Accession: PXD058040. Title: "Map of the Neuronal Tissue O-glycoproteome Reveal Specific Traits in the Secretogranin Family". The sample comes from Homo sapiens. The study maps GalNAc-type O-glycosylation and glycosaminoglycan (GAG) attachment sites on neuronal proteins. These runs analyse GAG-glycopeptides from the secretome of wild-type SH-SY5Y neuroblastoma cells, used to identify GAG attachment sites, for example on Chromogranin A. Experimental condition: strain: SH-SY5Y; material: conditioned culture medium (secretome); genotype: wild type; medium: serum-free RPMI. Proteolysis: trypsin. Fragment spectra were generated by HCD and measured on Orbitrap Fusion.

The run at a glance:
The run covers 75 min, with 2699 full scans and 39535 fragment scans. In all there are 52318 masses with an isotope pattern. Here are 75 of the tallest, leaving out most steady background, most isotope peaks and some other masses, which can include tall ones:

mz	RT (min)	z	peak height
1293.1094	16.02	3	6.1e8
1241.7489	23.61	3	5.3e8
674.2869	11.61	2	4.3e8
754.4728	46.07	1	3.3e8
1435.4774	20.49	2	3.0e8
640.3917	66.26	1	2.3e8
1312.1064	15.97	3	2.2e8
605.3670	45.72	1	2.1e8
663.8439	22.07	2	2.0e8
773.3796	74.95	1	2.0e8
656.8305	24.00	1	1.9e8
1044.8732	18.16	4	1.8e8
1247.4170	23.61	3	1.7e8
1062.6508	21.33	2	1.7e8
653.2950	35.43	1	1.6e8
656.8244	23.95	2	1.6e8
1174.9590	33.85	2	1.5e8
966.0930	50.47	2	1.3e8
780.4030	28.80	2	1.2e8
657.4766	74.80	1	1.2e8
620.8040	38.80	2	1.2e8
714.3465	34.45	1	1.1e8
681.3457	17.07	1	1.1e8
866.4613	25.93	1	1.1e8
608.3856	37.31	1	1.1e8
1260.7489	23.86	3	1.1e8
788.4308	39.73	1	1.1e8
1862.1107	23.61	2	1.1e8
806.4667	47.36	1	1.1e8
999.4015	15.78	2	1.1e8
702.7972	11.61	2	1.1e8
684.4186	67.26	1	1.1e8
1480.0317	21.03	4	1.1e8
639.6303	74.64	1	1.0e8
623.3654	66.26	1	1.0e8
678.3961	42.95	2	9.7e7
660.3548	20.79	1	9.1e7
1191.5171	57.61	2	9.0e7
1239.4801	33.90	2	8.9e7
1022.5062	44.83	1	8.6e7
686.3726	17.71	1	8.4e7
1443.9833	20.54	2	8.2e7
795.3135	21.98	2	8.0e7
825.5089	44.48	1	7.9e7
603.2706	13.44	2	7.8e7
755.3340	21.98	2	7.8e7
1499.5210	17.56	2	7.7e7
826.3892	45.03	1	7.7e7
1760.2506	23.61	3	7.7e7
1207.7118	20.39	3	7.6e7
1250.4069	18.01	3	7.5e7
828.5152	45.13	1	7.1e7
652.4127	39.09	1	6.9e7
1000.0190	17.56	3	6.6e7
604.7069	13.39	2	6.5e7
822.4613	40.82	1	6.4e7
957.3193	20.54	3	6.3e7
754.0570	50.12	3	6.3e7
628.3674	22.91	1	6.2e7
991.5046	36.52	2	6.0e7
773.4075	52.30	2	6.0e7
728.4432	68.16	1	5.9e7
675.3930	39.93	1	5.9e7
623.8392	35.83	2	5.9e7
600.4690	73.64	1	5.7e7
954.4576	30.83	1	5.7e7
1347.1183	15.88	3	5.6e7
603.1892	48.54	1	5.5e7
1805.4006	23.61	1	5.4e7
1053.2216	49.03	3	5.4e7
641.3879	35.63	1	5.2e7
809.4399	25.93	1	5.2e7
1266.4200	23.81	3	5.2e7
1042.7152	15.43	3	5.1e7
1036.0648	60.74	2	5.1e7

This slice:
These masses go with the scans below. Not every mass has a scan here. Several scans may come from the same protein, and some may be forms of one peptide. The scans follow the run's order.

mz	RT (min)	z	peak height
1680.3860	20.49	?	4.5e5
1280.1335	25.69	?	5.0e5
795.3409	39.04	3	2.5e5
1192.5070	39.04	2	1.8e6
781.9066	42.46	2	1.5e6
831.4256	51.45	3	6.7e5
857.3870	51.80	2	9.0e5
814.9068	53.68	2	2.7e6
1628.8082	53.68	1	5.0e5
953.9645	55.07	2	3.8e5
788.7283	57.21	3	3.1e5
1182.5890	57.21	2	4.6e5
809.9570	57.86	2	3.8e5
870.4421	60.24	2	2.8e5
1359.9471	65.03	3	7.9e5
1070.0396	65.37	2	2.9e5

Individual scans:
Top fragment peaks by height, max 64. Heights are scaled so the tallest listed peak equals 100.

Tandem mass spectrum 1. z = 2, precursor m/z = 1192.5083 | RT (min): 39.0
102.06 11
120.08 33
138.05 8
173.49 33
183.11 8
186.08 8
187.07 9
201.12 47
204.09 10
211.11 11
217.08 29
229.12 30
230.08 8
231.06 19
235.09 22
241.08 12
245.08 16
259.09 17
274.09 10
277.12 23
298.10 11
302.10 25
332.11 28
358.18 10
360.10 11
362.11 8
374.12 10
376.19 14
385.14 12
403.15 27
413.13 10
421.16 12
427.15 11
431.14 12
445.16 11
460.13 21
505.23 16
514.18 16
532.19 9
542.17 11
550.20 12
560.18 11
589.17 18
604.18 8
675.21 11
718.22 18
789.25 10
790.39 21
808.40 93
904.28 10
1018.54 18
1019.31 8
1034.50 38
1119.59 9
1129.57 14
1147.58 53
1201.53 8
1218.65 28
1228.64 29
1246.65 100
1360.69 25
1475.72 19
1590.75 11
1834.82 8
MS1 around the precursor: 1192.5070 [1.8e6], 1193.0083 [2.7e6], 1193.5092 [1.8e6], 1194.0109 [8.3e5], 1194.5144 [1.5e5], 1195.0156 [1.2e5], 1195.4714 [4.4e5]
Peaks accounted for:
235.09 → y2
421.16 → y4
550.20 → y5
229.12 → b2
376.19 → b3
505.23 → b4
808.40 → b6
1034.50 → b8
1147.58 → b9
1246.65 → b10
1360.69 → b11
1475.72 → b12
1590.75 → b13
1834.82 → b15
217.08 → y2-H2O
332.11 → y3-H2O
403.15 → y4-H2O
532.19 → y5-H2O
211.11 → b2-H2O
358.18 → b3-H2O
790.39 → b6-H2O
1129.57 → b9-H2O
1228.64 → b10-H2O
102.06 → a1
201.12 → a2
1218.65 → a10
187.07 → internal AD
230.08 → internal ND
231.06 → internal DD
241.08 → internal EE-H2O
245.08 → internal DE
259.09 → internal EE
277.12 → internal FE
302.10 → internal ADD
360.10 → internal DDE
374.12 → internal DEE
431.14 → internal EADD
445.16 → internal DEEA
460.13 → internal NDDD
120.08 → immonium F
Top candidate: EVFEFRPELVNDDDEEADDT
Probability correct: 99%

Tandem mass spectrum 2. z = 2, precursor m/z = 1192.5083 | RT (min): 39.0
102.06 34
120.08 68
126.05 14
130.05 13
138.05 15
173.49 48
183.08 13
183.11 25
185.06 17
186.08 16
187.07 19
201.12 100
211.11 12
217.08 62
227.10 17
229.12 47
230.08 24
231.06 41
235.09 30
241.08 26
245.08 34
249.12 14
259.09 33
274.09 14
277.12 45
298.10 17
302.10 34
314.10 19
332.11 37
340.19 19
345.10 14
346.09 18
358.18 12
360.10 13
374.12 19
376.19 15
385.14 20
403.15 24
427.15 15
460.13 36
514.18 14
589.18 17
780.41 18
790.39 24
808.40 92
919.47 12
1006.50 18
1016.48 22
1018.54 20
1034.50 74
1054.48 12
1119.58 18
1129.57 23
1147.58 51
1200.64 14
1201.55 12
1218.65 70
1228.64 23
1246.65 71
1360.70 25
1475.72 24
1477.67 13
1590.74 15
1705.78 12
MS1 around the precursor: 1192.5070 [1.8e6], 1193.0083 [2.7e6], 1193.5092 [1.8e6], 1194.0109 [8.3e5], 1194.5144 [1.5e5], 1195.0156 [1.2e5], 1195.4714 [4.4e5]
Same precursor as scan 1 and at about the same time. Shared peaks include that scan's b6, b8, b9, b10, b11, b12, b13 and y2.
Peaks accounted for:
235.09 → y2
229.12 → b2
376.19 → b3
808.40 → b6
1034.50 → b8
1147.58 → b9
1246.65 → b10
1360.70 → b11
1475.72 → b12
1590.74 → b13
1705.78 → b14
217.08 → y2-H2O
332.11 → y3-H2O
403.15 → y4-H2O
211.11 → b2-H2O
358.18 → b3-H2O
790.39 → b6-H2O
1016.48 → b8-H2O
1129.57 → b9-H2O
1228.64 → b10-H2O
102.06 → a1
201.12 → a2
780.41 → a6
1006.50 → a8
1119.58 → a9
1218.65 → a10
187.07 → internal AD
227.10 → internal PE
230.08 → internal ND
231.06 → internal DD
241.08 → internal EE-H2O
245.08 → internal DE
249.12 → internal FE-CO
259.09 → internal EE
277.12 → internal FE
302.10 → internal ADD
340.19 → internal PEL
345.10 → internal NDD
346.09 → internal DDD
360.10 → internal DDE
374.12 → internal DEE
460.13 → internal NDDD
120.08 → immonium F
Top candidate: EVFEFRPELVNDDDEEADDT
Probability correct: 99%

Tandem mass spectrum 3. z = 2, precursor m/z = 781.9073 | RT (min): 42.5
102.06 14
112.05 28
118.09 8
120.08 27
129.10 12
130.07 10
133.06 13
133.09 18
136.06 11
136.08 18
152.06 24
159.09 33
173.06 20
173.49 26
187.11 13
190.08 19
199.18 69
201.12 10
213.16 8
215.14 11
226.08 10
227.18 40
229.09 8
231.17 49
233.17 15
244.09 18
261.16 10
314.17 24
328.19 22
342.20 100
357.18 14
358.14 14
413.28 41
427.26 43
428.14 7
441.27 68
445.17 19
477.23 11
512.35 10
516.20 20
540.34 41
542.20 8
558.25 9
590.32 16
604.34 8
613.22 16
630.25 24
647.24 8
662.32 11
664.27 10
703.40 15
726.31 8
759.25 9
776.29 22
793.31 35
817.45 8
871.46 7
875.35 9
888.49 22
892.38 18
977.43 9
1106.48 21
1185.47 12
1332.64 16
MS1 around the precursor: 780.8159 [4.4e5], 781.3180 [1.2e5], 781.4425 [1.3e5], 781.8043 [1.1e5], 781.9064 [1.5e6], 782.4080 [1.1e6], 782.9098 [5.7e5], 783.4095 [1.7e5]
Peaks accounted for:
118.09 → y1
231.17 → y2
227.18 → b2
342.20 → b3
441.27 → b4
540.34 → b5
703.40 → b6
817.45 → b7
888.49 → b8
1332.64 → b12
213.16 → y2-H2O
871.46 → b8-NH3
199.18 → a2
413.28 → a4
512.35 → a5
314.17 → internal DVV
328.19 → internal IDV
357.18 → internal NEL
358.14 → internal NNE
427.26 → internal IDVV
445.17 → internal SNNE
477.23 → internal DVVY
102.06 → immonium E
136.08 → immonium Y
Top candidate: IIDVVYNASNNELV
Probability correct: 99%

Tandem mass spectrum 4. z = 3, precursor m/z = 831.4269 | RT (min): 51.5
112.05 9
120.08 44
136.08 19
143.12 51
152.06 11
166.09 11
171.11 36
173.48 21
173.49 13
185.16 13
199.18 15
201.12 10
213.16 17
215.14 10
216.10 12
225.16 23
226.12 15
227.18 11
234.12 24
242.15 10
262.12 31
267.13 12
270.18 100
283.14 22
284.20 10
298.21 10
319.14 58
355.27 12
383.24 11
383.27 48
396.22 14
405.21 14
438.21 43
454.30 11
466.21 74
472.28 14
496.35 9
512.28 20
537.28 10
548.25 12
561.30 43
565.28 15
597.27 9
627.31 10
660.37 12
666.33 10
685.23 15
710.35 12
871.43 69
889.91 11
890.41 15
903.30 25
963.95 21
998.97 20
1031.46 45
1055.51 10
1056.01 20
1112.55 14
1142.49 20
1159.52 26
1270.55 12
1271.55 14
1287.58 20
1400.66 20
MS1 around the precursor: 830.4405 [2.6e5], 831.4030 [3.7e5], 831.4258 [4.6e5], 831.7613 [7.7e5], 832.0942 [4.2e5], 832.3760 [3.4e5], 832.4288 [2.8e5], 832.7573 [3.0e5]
Peaks accounted for:
383.24 → y3
512.28 → y4
627.31 → y5
871.43 → y7
1031.46 → y8
1159.52 → y9
1287.58 → y10
1400.66 → y11
889.91 → y14(2+)
998.97 → y16(2+)
1055.51 → y17(2+)
171.11 → b2
270.18 → b3
383.27 → b4
496.35 → b5
1142.49 → y9-NH3
1270.55 → y10-NH3
143.12 → a2
355.27 → a4
185.16 → internal LV-CO
199.18 → internal LI-CO
213.16 → internal LV
216.10 → internal SQ
227.18 → internal LI
242.15 → internal LQ
298.21 → internal LIA
405.21 → internal QYL
120.08 → immonium F
136.08 → immonium Y
890.41 → y14(2+) iso1
1056.01 → y17(2+) iso1
1271.55 → y10-NH3 iso1
Top candidate: GLVLIAFSQYLQQC(cam)PFDEHVK
Probability correct: 99%

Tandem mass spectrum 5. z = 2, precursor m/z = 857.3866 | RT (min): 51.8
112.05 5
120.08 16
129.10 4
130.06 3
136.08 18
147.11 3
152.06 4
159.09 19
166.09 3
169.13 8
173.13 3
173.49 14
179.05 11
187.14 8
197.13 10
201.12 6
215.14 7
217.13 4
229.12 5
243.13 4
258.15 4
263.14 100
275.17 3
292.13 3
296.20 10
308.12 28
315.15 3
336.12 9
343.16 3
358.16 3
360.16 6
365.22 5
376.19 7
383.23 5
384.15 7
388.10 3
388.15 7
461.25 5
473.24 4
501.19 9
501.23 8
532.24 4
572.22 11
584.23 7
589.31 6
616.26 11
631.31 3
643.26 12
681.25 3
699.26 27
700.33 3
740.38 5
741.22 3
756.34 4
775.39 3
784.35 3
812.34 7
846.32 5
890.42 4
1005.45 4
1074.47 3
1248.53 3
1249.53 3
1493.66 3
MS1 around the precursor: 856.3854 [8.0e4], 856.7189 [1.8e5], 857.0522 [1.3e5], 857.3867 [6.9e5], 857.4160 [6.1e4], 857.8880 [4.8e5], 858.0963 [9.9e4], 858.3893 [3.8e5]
Peaks accounted for:
166.09 → y1
263.14 → y2
1074.47 → y10
215.14 → b2
473.24 → y4-H2O
197.13 → b2-H2O
890.42 → b8-H2O
1005.45 → b9-H2O
187.14 → a2
358.16 → internal EDL
360.16 → internal DFP
384.15 → internal PGND
584.23 → internal PGNDAE
120.08 → immonium F
136.08 → immonium Y
Top candidate: TLYDFPGNDAEDLPF
Probability correct: 65%
Close rivals: something unlisted [35%]

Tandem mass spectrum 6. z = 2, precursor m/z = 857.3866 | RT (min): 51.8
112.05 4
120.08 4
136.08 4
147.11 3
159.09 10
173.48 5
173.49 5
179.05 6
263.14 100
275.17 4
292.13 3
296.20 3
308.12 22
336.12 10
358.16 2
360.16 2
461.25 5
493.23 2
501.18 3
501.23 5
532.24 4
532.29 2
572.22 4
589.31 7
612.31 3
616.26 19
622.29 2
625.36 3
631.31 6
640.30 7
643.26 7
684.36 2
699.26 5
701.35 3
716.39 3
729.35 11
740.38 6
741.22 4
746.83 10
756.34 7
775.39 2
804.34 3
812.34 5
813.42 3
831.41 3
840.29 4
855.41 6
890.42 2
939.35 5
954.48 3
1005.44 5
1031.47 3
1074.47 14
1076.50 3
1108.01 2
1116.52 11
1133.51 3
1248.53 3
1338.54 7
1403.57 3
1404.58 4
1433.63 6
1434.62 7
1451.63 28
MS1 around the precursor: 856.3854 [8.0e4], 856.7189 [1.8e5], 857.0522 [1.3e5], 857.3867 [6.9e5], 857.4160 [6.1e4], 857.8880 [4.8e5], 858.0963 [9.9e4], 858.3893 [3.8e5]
Peaks accounted for:
263.14 → y2
1074.47 → y10
493.23 → b4
640.30 → b5
1338.54 → b12
1451.63 → b13
622.29 → b5-H2O
1433.63 → b13-H2O
1434.62 → b13-NH3
612.31 → a5
358.16 → internal EDL
360.16 → internal DFP
120.08 → immonium F
136.08 → immonium Y
Top candidate: TLYDFPGNDAEDLPF
Probability correct: 80%
Close rivals: something unlisted [20%]

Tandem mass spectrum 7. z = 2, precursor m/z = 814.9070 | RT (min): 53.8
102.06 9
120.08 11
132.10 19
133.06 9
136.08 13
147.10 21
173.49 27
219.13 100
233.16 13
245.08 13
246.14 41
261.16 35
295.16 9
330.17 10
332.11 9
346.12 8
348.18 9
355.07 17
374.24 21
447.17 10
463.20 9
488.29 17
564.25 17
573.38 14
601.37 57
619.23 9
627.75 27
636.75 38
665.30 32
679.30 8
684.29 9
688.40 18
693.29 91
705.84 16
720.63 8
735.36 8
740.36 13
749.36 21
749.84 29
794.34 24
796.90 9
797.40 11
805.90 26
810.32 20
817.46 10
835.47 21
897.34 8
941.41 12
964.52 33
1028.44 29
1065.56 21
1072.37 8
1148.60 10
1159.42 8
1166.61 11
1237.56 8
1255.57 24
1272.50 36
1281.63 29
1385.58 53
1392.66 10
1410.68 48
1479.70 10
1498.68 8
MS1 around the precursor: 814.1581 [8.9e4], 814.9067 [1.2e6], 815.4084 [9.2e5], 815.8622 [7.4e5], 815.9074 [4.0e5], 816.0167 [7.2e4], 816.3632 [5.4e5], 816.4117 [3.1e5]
Peaks accounted for:
132.10 → y1
219.13 → y2
348.18 → y3
463.20 → y4
564.25 → y5
665.30 → y6
794.34 → y7
941.41 → y8
1028.44 → y9
1255.57 → y12
261.16 → b2
374.24 → b3
488.29 → b5
601.37 → b6
688.40 → b7
835.47 → b8
964.52 → b9
1065.56 → b10
1166.61 → b11
1281.63 → b12
1410.68 → b13
330.17 → y3-H2O
1237.56 → y12-H2O
817.46 → b8-H2O
1148.60 → b11-H2O
1392.66 → b13-H2O
1479.70 → b14-H2O
233.16 → a2
573.38 → a6
805.90 → precursor-H2O(2+)
245.08 → internal DE
332.11 → internal DES
346.12 → internal TDE
447.17 → internal ETTD
102.06 → immonium E
120.08 → immonium F
Top candidate: LFIGGLSFETTDESL
Probability correct: 99%

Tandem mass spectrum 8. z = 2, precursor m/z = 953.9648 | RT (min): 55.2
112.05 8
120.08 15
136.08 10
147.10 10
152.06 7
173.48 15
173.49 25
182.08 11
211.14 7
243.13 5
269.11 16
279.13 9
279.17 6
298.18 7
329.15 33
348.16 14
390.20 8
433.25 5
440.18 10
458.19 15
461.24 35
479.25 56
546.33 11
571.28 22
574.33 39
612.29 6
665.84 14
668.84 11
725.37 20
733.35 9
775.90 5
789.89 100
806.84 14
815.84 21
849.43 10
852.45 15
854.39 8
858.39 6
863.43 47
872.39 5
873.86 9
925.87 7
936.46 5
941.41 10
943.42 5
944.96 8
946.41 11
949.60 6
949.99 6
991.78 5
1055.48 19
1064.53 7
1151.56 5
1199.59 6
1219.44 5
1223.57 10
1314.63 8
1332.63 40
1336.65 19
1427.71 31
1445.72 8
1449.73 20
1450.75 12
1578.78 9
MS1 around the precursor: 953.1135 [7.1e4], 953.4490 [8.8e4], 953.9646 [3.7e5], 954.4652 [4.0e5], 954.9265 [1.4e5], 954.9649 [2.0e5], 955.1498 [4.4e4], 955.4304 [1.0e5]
Peaks accounted for:
182.08 → y1
329.15 → y2
458.19 → y3
571.28 → y4
852.45 → y7
1055.48 → b9
1223.57 → b11
612.29 → b11(2+)
1336.65 → b12
668.84 → b12(2+)
1449.73 → b13
725.37 → b13(2+)
1578.78 → b14
789.89 → b14(2+)
863.43 → b15(2+)
440.18 → y3-H2O
944.96 → precursor-H2O(2+)
211.14 → internal LP
243.13 → internal LE
390.20 → internal LEF
120.08 → immonium F
136.08 → immonium Y
Top candidate: IGDQEFDHLPALLEFY
Probability correct: 90%

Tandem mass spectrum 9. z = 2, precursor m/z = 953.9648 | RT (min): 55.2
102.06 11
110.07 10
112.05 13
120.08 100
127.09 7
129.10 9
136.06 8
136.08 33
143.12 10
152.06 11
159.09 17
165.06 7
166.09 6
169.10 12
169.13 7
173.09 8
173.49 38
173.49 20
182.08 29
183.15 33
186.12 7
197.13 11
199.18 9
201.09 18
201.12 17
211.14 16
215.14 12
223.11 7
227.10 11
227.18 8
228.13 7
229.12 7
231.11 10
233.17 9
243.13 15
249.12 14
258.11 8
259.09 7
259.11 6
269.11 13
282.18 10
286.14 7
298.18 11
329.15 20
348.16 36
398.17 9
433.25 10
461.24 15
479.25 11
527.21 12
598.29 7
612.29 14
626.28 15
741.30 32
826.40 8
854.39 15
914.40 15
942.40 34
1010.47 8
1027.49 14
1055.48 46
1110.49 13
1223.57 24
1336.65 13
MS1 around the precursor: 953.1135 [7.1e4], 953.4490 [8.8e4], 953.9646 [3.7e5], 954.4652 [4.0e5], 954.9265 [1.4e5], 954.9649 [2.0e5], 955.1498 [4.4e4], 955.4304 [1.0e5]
Same precursor as scan 8 and at about the same time. Recurring here: that scan's b9, b11, b11(2+), b12, y1 and y2.
Peaks accounted for:
182.08 → y1
329.15 → y2
286.14 → b3
942.40 → b8
1055.48 → b9
1223.57 → b11
612.29 → b11(2+)
1336.65 → b12
143.12 → a2
914.40 → a8
1027.49 → a9
282.18 → internal LPA
102.06 → immonium E
110.07 → immonium H
120.08 → immonium F
136.08 → immonium Y
Top candidate: IGDQEFDHLPALLEFY
Probability correct: 90%

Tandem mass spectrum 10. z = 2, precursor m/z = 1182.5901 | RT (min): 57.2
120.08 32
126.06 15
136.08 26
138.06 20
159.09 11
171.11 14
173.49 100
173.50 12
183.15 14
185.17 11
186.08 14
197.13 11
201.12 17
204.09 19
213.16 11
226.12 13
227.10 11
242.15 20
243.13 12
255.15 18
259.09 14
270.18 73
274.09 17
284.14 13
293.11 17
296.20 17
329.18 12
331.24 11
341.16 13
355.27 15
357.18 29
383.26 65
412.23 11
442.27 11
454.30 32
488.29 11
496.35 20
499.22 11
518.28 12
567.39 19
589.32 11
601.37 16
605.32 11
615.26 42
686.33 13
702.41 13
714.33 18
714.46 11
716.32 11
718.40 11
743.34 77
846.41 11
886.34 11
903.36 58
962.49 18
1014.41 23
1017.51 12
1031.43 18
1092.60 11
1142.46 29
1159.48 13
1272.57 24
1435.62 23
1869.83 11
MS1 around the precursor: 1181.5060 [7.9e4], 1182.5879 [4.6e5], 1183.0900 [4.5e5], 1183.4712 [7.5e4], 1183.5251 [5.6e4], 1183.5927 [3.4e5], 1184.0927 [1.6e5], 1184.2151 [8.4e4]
Compared with scan 4, the neutral mass is about 128.09 Da lighter. The peaks in common include that scan's b2, b3, b4 and b5. Moved by the same mass: that scan's y3 to 255.15 (y2 here), y5 to 499.22 (y4 here), y7 to 743.34 (y6 here), y8 to 903.36 (y7 here), y9 to 1031.43 (y8 here).
Peaks accounted for:
255.15 → y2
499.22 → y4
743.34 → y6
903.36 → y7
1031.43 → y8
1159.48 → y9
1272.57 → y10
1435.62 → y11
171.11 → b2
270.18 → b3
383.26 → b4
496.35 → b5
567.39 → b6
714.46 → b7
1092.60 → b10
1014.41 → y8-NH3
1142.46 → y9-NH3
355.27 → a4
185.17 → internal LV-CO
213.16 → internal LV
242.15 → internal LQ
120.08 → immonium F
136.08 → immonium Y
Top candidate: GLVLIAFSQYLQQC(cam)PFDEHV
Probability correct: 99%

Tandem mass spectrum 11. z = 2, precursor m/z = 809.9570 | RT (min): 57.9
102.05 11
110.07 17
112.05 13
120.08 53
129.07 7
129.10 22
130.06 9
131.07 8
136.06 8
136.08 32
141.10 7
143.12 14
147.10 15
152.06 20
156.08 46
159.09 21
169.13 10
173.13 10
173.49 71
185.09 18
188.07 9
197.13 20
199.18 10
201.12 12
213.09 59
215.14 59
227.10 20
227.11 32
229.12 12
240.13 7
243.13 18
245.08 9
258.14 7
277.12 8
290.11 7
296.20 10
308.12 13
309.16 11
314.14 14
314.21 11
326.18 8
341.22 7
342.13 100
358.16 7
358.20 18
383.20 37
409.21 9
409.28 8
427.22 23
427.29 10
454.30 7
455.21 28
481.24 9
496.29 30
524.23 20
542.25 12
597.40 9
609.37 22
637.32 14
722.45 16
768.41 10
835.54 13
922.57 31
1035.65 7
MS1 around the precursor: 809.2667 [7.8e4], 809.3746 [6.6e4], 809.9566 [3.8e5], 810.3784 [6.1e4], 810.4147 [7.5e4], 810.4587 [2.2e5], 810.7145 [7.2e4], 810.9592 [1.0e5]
Peaks accounted for:
156.08 → y1
227.11 → y2
326.18 → y3
383.20 → y4
496.29 → y5
609.37 → y6
722.45 → y7
835.54 → y8
922.57 → y9
1035.65 → y10
243.13 → b2
455.21 → b4
102.05 → a1
215.14 → a2
427.22 → a4
296.20 → internal ISI-H2O
314.21 → internal ISI
341.22 → internal LGVA
342.13 → internal PDE
358.16 → internal DEI
427.29 → internal ISIL
542.25 → internal PDEIS
110.07 → immonium H
Top candidate: EIPDEISILLLGVAH
Probability correct: 99%

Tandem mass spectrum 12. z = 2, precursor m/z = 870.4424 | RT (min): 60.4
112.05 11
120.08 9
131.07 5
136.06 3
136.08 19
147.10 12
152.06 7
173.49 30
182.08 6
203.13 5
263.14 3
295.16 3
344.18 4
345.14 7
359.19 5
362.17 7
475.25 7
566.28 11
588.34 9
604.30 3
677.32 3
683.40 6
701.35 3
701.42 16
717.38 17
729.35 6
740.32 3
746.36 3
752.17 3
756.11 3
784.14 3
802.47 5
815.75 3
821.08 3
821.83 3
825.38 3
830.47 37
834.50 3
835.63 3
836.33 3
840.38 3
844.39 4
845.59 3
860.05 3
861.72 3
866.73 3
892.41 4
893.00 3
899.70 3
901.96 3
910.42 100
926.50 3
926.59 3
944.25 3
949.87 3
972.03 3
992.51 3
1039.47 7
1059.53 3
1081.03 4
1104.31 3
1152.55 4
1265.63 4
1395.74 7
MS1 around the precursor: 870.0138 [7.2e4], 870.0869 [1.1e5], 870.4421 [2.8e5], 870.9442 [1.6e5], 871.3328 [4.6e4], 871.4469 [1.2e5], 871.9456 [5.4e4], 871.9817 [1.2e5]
Peaks accounted for:
182.08 → y1
345.14 → y2
910.42 → y7
1039.47 → y8
1152.55 → y9
1265.63 → y10
362.17 → b3
475.25 → b4
588.34 → b5
701.42 → b6
830.47 → b7
1395.74 → b12
892.41 → y7-H2O
802.47 → a7
566.28 → internal PPLEE
729.35 → internal PPLEEY
120.08 → immonium F
136.08 → immonium Y
Top candidate: FDVILLEPPLEEYY
Probability correct: 99%

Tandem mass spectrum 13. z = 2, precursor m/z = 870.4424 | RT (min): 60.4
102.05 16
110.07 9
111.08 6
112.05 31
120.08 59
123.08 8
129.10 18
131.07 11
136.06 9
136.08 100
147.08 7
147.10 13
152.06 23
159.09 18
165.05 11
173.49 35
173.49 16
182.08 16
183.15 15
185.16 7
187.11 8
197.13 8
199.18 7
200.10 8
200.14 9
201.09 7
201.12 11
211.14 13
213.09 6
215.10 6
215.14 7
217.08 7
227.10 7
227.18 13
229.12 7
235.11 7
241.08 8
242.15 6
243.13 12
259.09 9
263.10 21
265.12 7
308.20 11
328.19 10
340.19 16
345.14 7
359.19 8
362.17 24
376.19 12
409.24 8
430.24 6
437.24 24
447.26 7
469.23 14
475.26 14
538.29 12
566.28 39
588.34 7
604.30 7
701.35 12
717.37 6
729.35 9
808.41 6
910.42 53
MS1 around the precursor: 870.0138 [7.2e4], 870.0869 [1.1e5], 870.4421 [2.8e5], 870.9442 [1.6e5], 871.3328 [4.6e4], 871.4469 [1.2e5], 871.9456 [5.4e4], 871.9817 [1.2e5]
The same precursor as scan 12 and at about the same time. Recurring here: that scan's b3, b4, b5, y1, y2 and y7.
Peaks accounted for:
182.08 → y1
345.14 → y2
910.42 → y7
263.10 → b2
362.17 → b3
475.26 → b4
588.34 → b5
235.11 → a2
447.26 → a4
308.20 → internal PPL
328.19 → internal DVI
340.19 → internal LEP
437.24 → internal LEPP
469.23 → internal PLEE
566.28 → internal PPLEE
729.35 → internal PPLEEY
102.05 → immonium E
120.08 → immonium F
136.08 → immonium Y
Top candidate: FDVILLEPPLEEYY
Probability correct: 99%

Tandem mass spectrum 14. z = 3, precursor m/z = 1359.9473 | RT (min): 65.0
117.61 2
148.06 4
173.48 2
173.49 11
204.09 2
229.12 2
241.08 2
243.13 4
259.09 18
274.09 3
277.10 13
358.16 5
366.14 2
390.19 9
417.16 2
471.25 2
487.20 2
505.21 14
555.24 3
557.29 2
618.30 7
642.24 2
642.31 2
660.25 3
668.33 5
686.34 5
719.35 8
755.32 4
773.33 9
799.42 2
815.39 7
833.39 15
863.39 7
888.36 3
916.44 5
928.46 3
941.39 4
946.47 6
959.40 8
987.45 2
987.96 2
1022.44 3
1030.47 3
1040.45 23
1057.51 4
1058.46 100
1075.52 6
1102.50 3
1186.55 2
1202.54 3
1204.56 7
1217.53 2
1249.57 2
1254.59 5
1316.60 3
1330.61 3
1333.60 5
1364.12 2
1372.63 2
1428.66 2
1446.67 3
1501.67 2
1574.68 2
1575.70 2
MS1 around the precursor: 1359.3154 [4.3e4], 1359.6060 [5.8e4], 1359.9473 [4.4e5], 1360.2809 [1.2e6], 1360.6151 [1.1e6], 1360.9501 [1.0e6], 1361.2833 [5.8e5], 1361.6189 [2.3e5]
Peaks accounted for:
148.06 → y1
277.10 → y2
390.19 → y3
505.21 → y4
618.30 → y5
719.35 → y6
833.39 → y7
946.47 → y8
1075.52 → y9
1204.56 → y10
1333.60 → y11
417.16 → b4
660.25 → b7
773.33 → b8
888.36 → b9
959.40 → b10
1058.46 → b11
1254.59 → b13
259.09 → y2-H2O
487.20 → y4-H2O
928.46 → y8-H2O
1057.51 → y9-H2O
1186.55 → y10-H2O
642.24 → b7-H2O
755.32 → b8-H2O
941.39 → b10-H2O
1040.45 → b11-H2O
1030.47 → a11
229.12 → internal ID
243.13 → internal EL
358.16 → internal EDL
471.25 → internal LDEL
555.24 → internal PVDEN
668.33 → internal PVDENL
Top candidate: EGTEN(deam)GAIDAVPVDENLFTGEDLDELEEELNTLDLEE
Probability correct: 95%

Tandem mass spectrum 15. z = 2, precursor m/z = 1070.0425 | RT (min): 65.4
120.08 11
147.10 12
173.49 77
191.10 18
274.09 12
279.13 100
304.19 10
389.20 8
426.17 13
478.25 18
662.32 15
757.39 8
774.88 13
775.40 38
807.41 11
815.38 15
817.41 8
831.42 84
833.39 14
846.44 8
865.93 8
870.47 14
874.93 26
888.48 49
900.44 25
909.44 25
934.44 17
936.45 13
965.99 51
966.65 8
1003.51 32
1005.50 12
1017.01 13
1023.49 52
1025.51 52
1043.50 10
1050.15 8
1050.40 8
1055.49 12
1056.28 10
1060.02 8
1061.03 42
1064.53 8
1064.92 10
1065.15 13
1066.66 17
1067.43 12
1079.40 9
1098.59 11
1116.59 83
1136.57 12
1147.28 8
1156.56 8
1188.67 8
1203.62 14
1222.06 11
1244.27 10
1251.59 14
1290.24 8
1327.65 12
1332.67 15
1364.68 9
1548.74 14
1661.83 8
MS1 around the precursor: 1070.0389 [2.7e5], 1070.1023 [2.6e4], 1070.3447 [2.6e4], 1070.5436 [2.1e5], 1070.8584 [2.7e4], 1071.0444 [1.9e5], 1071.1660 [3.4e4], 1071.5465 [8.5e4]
Peaks accounted for:
191.10 → y2
304.19 → y3
478.25 → y5
807.41 → y8
936.45 → y9
1023.49 → y10
1136.57 → y11
1251.59 → y12
1364.68 → y13
662.32 → b7
775.40 → b8
888.48 → b9
1003.51 → b10
1116.59 → b11
1203.62 → b12
1332.67 → b13
1548.74 → b15
1661.83 → b16
757.39 → b8-H2O
870.47 → b9-H2O
1098.59 → b11-H2O
1061.03 → precursor-H2O(2+)
389.20 → internal SSLT
120.08 → immonium F
Top candidate: LGSAADFLLDISETDLSSLTA
Probability correct: 99%

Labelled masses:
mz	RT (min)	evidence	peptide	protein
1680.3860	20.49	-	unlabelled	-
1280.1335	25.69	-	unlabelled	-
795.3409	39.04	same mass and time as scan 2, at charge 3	EVFEFRPELVNDDDEEADDT	ZC3H15
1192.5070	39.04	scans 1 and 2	EVFEFRPELVNDDDEEADDT	ZC3H15
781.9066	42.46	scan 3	IIDVVYNASNNELV	RPS8
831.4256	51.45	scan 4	GLVLIAFSQYLQQC(cam)PFDEHVK	ALB of Bos taurus, a contaminant
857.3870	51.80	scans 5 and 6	TLYDFPGNDAEDLPF (uncertain)	CRKL, if the peptide is right
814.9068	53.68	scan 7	LFIGGLSFETTDESL	HNRNPA1 (or a close relative)
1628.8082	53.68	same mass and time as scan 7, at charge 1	LFIGGLSFETTDESL	HNRNPA1 (or a close relative)
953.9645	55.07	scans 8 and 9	IGDQEFDHLPALLEFY	CRKL
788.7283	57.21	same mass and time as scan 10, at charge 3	GLVLIAFSQYLQQC(cam)PFDEHV	ALB of Bos taurus, a contaminant
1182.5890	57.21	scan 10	GLVLIAFSQYLQQC(cam)PFDEHV	ALB of Bos taurus, a contaminant
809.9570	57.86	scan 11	EIPDEISILLLGVAH	SERPINF1
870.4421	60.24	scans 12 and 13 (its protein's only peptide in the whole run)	FDVILLEPPLEEYY	METTL14 (rests on one peptide)
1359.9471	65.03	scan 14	EGTEN(deam)GAIDAVPVDENLFTGEDLDELEEELNTLDLEE	ZC3H15
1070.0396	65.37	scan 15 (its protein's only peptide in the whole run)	LGSAADFLLDISETDLSSLTA	FLNB (rests on one peptide)

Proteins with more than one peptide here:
- Scans 1, 2 and 14: 2 peptides of Zinc finger CCCH domain-containing protein 15 (ZC3H15, Q8WU90). These scans cover residues 293-312 and 390-426 of its 426 residues.
- Scans 4 and 10: 2 peptides of Albumin (ALB, P02769, Bos taurus), a common contaminant. These scans cover residues 45-65 of its 607 residues.